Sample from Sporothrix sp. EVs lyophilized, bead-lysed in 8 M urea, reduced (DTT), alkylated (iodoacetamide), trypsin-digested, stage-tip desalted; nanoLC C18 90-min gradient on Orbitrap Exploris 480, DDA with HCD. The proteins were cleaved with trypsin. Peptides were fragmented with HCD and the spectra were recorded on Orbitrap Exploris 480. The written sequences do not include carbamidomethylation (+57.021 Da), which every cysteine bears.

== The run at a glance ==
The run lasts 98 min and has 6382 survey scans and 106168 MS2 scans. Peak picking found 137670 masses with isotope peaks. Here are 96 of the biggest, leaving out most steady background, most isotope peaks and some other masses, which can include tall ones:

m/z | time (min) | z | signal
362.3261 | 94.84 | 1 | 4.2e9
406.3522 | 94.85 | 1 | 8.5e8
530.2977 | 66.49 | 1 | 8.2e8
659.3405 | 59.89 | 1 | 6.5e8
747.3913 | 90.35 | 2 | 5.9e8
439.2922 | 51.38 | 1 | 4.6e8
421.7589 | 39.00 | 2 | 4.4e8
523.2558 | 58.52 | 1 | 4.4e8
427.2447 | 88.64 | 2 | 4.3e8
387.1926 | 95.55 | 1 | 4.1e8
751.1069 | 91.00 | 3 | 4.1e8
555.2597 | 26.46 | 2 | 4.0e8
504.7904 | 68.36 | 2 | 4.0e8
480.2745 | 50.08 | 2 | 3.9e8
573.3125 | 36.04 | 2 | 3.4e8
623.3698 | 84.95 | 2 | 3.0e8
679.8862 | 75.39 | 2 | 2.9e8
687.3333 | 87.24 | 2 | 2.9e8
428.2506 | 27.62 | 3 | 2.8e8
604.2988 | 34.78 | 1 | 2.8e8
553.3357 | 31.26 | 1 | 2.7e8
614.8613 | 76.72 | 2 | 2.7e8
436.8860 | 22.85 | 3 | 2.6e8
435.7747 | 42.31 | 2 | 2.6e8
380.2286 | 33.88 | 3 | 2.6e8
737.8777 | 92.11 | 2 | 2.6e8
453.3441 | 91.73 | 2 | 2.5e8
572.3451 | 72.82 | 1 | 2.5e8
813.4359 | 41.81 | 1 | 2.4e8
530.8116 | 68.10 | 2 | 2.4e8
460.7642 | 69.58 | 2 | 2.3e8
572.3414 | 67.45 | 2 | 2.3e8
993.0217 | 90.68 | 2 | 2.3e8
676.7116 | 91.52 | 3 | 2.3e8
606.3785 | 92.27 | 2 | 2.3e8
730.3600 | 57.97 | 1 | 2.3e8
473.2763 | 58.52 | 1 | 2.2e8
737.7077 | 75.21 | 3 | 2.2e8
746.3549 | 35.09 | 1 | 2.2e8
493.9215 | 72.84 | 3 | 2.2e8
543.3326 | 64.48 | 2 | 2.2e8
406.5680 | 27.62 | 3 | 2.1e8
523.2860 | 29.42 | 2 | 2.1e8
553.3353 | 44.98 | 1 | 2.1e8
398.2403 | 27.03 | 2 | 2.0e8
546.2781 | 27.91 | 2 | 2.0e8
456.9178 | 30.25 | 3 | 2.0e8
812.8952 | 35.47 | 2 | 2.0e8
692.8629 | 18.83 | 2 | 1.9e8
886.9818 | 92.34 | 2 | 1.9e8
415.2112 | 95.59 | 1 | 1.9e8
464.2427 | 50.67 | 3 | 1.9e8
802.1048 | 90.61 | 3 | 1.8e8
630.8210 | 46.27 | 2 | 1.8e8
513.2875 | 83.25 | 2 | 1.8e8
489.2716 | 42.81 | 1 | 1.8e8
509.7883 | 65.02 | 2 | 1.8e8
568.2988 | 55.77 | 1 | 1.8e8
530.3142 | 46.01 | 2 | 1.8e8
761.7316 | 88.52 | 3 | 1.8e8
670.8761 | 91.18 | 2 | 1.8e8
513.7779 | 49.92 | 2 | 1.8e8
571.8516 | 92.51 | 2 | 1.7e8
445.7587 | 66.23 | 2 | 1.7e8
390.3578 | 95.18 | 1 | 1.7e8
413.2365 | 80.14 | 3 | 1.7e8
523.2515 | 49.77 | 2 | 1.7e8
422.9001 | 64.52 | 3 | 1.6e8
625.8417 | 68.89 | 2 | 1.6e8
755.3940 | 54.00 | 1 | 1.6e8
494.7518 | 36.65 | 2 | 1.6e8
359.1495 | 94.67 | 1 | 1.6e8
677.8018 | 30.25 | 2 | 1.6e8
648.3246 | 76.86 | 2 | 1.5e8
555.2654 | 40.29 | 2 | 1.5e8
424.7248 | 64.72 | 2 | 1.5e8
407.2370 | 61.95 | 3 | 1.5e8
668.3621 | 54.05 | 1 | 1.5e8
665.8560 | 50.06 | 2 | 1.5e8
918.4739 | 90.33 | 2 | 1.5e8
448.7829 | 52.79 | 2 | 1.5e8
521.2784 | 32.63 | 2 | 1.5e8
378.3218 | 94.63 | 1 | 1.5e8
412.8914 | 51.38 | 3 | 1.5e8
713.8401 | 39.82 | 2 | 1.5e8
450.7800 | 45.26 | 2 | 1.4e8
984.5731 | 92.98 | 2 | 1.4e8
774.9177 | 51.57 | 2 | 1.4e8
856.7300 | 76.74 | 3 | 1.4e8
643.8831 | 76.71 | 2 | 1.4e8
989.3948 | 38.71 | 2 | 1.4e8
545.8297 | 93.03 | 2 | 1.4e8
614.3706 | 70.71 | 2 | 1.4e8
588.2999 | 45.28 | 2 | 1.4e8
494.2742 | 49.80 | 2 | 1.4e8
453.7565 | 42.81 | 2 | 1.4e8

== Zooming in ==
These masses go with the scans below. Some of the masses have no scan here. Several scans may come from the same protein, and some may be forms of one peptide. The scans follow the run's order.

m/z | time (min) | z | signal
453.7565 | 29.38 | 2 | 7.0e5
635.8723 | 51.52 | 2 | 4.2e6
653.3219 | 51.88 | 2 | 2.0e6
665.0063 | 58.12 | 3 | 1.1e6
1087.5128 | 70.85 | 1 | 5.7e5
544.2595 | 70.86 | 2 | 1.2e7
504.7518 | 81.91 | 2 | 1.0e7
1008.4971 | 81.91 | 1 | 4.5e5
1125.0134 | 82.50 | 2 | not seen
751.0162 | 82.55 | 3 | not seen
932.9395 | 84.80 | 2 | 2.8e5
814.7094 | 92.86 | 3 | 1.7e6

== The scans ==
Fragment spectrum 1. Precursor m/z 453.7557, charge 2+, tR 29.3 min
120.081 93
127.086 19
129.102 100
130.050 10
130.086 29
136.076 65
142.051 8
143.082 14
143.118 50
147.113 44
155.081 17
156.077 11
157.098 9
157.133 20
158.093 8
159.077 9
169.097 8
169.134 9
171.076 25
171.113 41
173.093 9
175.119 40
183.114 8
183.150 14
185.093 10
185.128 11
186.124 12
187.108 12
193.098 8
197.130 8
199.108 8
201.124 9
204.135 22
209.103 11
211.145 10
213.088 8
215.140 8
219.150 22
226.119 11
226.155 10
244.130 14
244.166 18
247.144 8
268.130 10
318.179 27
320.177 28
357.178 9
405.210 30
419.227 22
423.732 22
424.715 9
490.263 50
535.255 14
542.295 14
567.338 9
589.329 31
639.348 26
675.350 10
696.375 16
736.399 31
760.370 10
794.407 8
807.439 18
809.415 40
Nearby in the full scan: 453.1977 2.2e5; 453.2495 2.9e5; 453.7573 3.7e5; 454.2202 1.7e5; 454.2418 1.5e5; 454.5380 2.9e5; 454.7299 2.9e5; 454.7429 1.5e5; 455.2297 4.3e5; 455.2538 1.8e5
Top hit: VAFVATGGGK
Confidence: 0.99
From: 6-phosphogluconolactonase (SOL1, A0ABP0BML1, Sporothrix eucalyptigena)
Fragment matches: {"y1-H2O": 129.102, "Imm-F": 120.081, "y6": 490.263, "a2": 143.118, "y1": 147.113, "b2": 171.113, "b6": 589.329, "y8": 736.399, "y1-NH3": 130.086, "b3": 318.179, "y2": 204.135, "y5": 419.227, "y9": 807.439, "y3-NH3": 244.130, "y2-NH3": 187.108, "y2-H2O": 186.124}

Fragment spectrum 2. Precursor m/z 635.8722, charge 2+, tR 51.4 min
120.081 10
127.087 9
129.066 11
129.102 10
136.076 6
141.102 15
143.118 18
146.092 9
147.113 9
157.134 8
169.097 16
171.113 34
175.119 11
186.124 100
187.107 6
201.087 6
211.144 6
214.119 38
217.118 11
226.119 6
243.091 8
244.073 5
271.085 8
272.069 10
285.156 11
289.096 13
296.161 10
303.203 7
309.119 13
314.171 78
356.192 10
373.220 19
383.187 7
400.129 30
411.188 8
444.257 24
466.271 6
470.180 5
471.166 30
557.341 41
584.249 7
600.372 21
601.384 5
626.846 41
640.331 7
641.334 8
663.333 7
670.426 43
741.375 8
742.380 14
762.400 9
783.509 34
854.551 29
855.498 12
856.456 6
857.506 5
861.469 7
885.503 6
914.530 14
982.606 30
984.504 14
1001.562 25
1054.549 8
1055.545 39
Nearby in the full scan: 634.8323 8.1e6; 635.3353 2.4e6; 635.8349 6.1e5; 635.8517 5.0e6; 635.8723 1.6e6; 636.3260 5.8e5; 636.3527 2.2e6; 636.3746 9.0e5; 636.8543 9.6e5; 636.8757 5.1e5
Top hit: VAVSGGSLPATLAK
Confidence: 0.90
From: 6-phosphogluconolactonase (SOL1, A0ABP0BML1, Sporothrix eucalyptigena)
Fragment matches: {"b2": 171.113, "y11": 1001.562, "y6": 600.372, "a2": 143.118, "y10": 914.530, "y1-H2O": 129.102, "y1": 147.113, "y9": 857.506}
Probable second peptide in the scan: QCQALILAPTR (2+), giving y1 175.119, b2 289.096, y3 373.220, y4 444.257, y5 557.341, y6 670.426, y7 783.509, y8 854.551, y9 982.606

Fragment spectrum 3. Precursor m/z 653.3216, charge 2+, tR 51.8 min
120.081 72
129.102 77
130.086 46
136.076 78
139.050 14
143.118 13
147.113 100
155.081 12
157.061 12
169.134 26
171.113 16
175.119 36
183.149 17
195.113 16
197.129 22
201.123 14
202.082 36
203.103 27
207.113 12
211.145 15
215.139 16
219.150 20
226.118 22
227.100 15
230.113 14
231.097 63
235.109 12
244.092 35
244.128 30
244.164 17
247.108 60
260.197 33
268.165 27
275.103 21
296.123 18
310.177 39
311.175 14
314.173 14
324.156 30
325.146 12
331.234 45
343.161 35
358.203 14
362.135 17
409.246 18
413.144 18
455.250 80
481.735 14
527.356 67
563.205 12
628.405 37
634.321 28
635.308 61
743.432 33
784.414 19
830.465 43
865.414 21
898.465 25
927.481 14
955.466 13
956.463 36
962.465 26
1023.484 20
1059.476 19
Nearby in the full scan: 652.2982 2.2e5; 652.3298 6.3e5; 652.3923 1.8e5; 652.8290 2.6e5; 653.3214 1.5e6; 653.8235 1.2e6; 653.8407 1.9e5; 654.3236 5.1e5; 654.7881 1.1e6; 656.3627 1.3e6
Top hit: (pyro)-QYSNSDTPVALK
Confidence: 0.99
From: Elongation factor EF-1 gamma subunit (TEF4, A0ABP0D772, Sporothrix epigloea)
Fragment matches: {"y1": 147.113, "Imm-Y": 136.076, "y1-H2O": 129.102, "y5": 527.356, "a2": 247.108, "y1-NH3": 130.086, "y3": 331.234, "y8": 830.465, "y6": 628.405, "y2": 260.197, "y7": 743.432, "internal PVA": 268.165, "b2": 275.103, "b3": 362.135, "y9-NH3": 927.481, "b5": 563.205}

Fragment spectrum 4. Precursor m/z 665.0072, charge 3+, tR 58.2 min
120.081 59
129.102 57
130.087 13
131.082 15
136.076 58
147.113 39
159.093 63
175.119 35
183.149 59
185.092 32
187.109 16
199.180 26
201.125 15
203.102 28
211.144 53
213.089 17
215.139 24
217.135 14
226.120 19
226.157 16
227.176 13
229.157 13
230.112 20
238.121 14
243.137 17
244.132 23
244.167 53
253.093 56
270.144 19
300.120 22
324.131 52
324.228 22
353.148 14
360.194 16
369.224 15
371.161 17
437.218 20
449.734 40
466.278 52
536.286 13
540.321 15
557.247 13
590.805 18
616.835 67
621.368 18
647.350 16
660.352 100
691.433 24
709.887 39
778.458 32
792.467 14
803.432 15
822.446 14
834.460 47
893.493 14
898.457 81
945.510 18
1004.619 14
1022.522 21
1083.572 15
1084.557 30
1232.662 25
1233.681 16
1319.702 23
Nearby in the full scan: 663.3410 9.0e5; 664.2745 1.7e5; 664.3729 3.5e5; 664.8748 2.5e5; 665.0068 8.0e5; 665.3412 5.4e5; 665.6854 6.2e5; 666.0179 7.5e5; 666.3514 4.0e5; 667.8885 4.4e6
Top hit: ETSAWVSPIEDSPKPPPR
Confidence: 0.99
From: 6-phosphogluconolactonase (SOL1, A0ABP0BML1, Sporothrix eucalyptigena)
Fragment matches: {"y12 2+": 660.352, "y11 2+": 616.835, "Imm-W": 159.093, "y4": 466.278, "y13 2+": 709.887, "y1": 175.119, "y7": 778.458, "a2": 203.102, "y11": 1232.662, "y6": 691.433, "y12": 1319.702, "b3-H2O": 300.120, "y9": 1022.522, "b2-H2O": 213.089, "b4-H2O": 371.161, "y3": 369.224, "y8": 893.493}

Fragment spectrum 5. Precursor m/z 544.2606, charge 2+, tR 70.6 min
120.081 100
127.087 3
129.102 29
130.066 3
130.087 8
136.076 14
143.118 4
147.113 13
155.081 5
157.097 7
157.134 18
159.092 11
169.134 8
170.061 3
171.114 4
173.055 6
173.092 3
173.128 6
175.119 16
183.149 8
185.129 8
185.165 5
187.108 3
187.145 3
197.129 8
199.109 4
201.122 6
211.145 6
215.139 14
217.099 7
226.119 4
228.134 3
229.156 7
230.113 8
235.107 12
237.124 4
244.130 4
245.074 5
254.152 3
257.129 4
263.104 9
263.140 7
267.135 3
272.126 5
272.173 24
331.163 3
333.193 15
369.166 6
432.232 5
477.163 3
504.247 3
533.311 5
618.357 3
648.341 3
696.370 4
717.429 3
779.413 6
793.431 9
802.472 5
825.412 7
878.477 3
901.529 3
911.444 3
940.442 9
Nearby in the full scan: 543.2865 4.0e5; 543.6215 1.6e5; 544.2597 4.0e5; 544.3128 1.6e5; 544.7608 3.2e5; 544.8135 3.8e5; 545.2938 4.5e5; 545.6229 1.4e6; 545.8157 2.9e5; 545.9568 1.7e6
Top hit: FDEYSIWK
Confidence: 0.99
From: Elongation factor EF-1 gamma subunit (TEF4, A0ABP0D772, Sporothrix epigloea)
Fragment matches: {"Imm-F": 120.081, "y1-H2O": 129.102, "y2": 333.193, "Imm-Y": 136.076, "y1": 147.113, "a2": 235.107, "Imm-W": 159.092, "b2": 263.104, "y7": 940.442, "y1-NH3": 130.087, "y6": 825.412, "y4": 533.311, "y5": 696.370}

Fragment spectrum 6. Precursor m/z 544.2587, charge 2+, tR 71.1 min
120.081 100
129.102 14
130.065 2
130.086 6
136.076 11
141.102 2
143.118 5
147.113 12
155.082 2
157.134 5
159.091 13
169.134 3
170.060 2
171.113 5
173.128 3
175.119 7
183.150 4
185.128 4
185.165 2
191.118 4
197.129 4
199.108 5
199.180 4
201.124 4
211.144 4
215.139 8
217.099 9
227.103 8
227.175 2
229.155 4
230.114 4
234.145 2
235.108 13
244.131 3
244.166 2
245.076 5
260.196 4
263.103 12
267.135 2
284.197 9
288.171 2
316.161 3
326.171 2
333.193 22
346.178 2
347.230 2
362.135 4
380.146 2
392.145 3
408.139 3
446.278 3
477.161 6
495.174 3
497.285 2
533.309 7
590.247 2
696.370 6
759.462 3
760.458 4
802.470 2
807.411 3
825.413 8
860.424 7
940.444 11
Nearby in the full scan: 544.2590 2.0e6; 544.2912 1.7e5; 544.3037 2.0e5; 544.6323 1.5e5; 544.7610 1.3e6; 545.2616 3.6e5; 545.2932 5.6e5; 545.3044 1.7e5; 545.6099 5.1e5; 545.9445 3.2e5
The same precursor as scan 5. Shared peaks include that scan's b2, y1, y2, y4, y5, y6 and y7.
Top hit: FDEYSIWK
Confidence: 0.99
From: Elongation factor EF-1 gamma subunit (TEF4, A0ABP0D772, Sporothrix epigloea)
Fragment matches: {"Imm-F": 120.081, "y2": 333.193, "y1-H2O": 129.102, "a2": 235.108, "Imm-W": 159.091, "b2": 263.103, "y1": 147.113, "y7": 940.444, "Imm-Y": 136.076, "y6": 825.413, "y4": 533.309, "y5": 696.370, "y1-NH3": 130.086, "internal DE": 245.076, "internal SI": 201.124, "internal EYS-H2O": 362.135, "internal DEYS": 495.174, "internal SI-CO": 173.128, "y3": 446.278, "internal DEY": 408.139, "y6-H2O": 807.411, "b3": 392.145, "internal EYS": 380.146}

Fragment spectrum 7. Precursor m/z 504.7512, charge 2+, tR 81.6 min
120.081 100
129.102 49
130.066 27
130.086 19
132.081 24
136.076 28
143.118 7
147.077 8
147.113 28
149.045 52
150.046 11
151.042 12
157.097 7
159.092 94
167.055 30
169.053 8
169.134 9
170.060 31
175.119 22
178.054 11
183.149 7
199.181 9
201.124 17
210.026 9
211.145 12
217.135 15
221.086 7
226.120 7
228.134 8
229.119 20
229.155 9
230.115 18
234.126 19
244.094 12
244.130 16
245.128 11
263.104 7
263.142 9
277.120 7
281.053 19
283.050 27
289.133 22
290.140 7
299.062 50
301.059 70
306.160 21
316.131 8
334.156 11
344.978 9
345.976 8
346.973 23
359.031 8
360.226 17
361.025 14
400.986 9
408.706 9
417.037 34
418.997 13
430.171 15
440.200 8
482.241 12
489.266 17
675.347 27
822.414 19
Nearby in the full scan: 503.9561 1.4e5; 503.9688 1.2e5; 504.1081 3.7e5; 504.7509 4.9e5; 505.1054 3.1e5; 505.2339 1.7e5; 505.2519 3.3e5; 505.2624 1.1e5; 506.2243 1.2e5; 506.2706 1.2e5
Top hit: WFWENVK
Confidence: 0.99
From: Elongation factor EF-1 gamma subunit (TEF4, A0ABP0D772, Sporothrix epigloea)
Fragment matches: {"Imm-F": 120.081, "Imm-W": 159.092, "y1-H2O": 129.102, "y1": 147.113, "y5": 675.347, "a2": 306.160, "y6": 822.414, "y1-NH3": 130.086, "y4": 489.266, "y3": 360.226, "internal WEN": 430.171, "b2": 334.156, "y2-NH3": 229.155}

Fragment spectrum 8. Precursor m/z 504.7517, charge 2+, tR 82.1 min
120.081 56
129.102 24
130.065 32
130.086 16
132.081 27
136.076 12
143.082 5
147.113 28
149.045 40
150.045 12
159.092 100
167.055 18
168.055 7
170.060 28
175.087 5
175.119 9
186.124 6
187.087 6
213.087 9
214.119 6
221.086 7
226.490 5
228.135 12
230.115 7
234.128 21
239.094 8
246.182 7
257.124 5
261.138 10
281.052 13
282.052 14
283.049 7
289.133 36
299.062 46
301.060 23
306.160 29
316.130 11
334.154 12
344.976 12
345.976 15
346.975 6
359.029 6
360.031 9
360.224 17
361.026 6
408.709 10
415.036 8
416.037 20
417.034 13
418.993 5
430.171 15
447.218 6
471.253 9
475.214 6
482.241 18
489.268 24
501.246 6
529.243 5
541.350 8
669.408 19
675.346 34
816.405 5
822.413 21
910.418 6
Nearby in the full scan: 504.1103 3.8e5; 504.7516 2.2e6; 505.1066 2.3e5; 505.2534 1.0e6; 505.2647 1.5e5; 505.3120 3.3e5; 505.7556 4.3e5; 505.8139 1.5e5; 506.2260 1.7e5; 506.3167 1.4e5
The same precursor as scan 7. Shared peaks include scan 7's b2, y1, y3, y4, y5 and y6.
Top hit: WFWENVK
Confidence: 0.99
From: Elongation factor EF-1 gamma subunit (TEF4, A0ABP0D772, Sporothrix epigloea)
Fragment matches: {"Imm-W": 159.092, "Imm-F": 120.081, "y5": 675.346, "a2": 306.160, "y1": 147.113, "y4": 489.268, "y1-H2O": 129.102, "y6": 822.413, "y3": 360.224, "y1-NH3": 130.086, "internal WEN": 430.171, "b2": 334.154, "y4-H2O": 471.253, "y2": 246.182, "internal WENV": 529.243}

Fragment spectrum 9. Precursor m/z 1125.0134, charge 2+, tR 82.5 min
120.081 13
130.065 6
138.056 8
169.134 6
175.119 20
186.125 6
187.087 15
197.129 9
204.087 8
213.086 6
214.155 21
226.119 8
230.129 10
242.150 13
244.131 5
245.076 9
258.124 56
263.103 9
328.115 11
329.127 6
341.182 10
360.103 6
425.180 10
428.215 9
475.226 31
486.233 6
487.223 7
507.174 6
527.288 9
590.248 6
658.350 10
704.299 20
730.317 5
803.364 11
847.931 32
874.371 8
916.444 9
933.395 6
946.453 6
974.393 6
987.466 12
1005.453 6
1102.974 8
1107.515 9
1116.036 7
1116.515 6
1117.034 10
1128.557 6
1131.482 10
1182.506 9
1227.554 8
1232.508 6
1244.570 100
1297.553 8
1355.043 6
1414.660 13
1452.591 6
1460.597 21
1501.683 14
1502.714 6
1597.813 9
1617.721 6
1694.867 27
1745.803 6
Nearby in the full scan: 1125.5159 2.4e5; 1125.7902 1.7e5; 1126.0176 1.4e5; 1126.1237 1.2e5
Top hit: QIFDEDSGLPCALVNDGAGDR
Confidence: 0.99
From: 6-phosphogluconolactonase (SOL1, A0ABP0BML1, Sporothrix eucalyptigena)
Fragment matches: {"y12": 1244.570, "y5": 475.226, "a2": 214.155, "y1": 175.119, "y7": 704.299, "y15": 1501.683, "y14": 1414.660, "b2": 242.150, "Imm-F": 120.081, "y10": 987.466, "y8": 803.364, "internal FD": 263.103, "internal DE": 245.076, "y9": 916.444, "y12-NH3": 1227.554, "b8-H2O": 874.371, "b4-NH3": 487.223, "y17": 1745.803, "internal DED": 360.103, "internal PCA": 329.127, "b9": 1005.453, "b4-H2O": 486.233, "internal FDED": 507.174, "precursor-NH3 2+": 1116.515, "y6": 590.248, "b6-H2O": 730.317}

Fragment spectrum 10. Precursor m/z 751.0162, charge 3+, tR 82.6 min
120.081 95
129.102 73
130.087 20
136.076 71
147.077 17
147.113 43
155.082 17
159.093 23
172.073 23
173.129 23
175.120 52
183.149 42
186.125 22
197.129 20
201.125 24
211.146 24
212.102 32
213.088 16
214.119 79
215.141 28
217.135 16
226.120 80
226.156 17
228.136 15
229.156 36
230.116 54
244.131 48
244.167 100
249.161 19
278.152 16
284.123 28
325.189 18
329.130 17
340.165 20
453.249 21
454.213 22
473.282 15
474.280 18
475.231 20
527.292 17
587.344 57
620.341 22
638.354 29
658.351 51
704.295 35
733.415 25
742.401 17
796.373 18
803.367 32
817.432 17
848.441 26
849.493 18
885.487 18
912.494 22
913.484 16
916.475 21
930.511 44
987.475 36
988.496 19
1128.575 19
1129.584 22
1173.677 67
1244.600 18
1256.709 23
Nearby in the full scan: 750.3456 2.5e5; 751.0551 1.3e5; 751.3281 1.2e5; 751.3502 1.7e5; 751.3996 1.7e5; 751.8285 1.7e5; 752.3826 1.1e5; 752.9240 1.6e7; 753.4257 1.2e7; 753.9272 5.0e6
Top hit: QIFDEDSGLPCALVNDGAGDR picked at isotope +2
Confidence: 0.75
From: 6-phosphogluconolactonase (SOL1, A0ABP0BML1, Sporothrix eucalyptigena), if the peptide is right
Fragment matches: {"Imm-F": 120.081, "y1": 175.120, "y10": 987.475, "y7": 704.295, "y8": 803.367, "y5": 475.231}

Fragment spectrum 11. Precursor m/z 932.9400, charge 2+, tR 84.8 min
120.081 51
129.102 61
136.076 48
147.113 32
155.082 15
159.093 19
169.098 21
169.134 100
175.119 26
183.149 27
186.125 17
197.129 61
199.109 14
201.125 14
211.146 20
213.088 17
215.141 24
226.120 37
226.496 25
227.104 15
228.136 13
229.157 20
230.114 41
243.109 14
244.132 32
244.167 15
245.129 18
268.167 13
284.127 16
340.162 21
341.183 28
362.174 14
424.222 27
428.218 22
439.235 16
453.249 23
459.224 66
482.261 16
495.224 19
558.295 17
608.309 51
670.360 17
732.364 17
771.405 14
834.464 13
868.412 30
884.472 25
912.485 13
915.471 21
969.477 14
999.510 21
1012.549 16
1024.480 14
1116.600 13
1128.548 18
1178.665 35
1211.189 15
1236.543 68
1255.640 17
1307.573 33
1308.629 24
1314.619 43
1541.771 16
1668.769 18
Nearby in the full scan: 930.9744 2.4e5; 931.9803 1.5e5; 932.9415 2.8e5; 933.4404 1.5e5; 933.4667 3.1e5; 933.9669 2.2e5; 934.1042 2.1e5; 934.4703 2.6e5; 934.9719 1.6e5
Top hit: PVFDVAPDYESYSFTK
Confidence: 0.99
From: Elongation factor EF-1 gamma subunit (TEF4, A0ABP0D772, Sporothrix epigloea)
Fragment matches: {"a2": 169.134, "y10": 1236.543, "b4": 459.224, "b2": 197.129, "y1-H2O": 129.102, "Imm-F": 120.081, "Imm-Y": 136.076, "y11": 1307.573, "y1": 147.113, "y14": 1668.769, "b5": 558.295, "y6": 732.364, "internal APD": 284.127, "y4": 482.261, "internal VFD": 362.174, "y8": 1024.480, "internal VAP": 268.167}

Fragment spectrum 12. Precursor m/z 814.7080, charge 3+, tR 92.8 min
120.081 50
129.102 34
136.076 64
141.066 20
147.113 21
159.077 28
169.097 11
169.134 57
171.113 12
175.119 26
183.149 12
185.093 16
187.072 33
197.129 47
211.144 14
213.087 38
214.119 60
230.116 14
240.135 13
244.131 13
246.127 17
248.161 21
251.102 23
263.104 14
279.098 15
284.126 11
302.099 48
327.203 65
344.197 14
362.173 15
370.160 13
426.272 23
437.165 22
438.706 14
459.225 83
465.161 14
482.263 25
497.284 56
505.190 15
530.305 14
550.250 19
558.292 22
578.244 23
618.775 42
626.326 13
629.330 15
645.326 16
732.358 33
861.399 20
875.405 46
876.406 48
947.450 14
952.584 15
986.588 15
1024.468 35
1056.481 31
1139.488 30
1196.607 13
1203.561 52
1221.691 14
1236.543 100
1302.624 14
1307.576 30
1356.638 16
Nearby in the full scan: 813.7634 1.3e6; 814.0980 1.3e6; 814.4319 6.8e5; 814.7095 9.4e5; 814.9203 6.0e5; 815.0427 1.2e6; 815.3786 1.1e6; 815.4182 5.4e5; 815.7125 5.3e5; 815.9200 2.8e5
Against scan 11, this peptide measures about 577.24 Da heavier. Recurring here: that scan's y1, y4, y6, y8, y10 and y11.
Top hit: GEDYLPVFDVAPDYESYSFTK
Confidence: 0.99
From: Elongation factor EF-1 gamma subunit (TEF4, A0ABP0D772, Sporothrix epigloea)
Fragment matches: {"y10": 1236.543, "internal PVFD": 459.225, "Imm-Y": 136.076, "Imm-F": 120.081, "b3": 302.099, "y15-H2O 2+": 875.405, "y10 2+": 618.775, "y8": 1024.468, "y1-H2O": 129.102, "y6": 732.358, "b2": 187.072, "y9": 1139.488, "y11": 1307.576, "a2": 159.077, "y4": 482.263, "b5": 578.244, "a4": 437.165, "internal PVFDV": 558.292, "y1": 147.113, "y2": 248.161, "y7": 861.399, "a5": 550.250, "y5": 645.326, "internal VFD": 362.173, "internal PDYE": 505.190, "internal PVFDVA": 629.330, "internal PVF": 344.197, "b4": 465.161, "internal APD": 284.126}

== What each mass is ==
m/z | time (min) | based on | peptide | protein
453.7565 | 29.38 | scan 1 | VAFVATGGGK | SOL1
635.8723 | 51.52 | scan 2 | VAVSGGSLPATLAK | SOL1
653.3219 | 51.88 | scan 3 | (pyro)-QYSNSDTPVALK | TEF4
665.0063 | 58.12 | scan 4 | ETSAWVSPIEDSPKPPPR | SOL1
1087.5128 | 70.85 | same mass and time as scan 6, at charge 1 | FDEYSIWK | TEF4
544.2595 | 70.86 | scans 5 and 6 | FDEYSIWK | TEF4
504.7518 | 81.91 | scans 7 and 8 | WFWENVK | TEF4
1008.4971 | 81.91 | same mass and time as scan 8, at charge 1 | WFWENVK | TEF4
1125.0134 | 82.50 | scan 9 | QIFDEDSGLPCALVNDGAGDR | SOL1
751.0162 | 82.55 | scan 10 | QIFDEDSGLPCALVNDGAGDR picked at isotope +2 (uncertain) | SOL1, if the peptide is right
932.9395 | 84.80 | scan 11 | PVFDVAPDYESYSFTK | TEF4
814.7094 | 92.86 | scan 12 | GEDYLPVFDVAPDYESYSFTK | TEF4

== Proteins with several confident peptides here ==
- Scans 1, 2, 4 and 9: 4 peptides of 6-phosphogluconolactonase (SOL1, A0ABP0BML1, Sporothrix eucalyptigena). These scans cover residues 40-53, 185-202, 217-226 and 232-252 of its 274 residues. Scan 10 may belong here too.
- Scans 3, 5, 6, 7, 8, 11 and 12: 5 peptides of Elongation factor EF-1 gamma subunit (TEF4, A0ABP0D772, Sporothrix epigloea). These scans cover residues 270-296 and 352-372 of its 410 residues.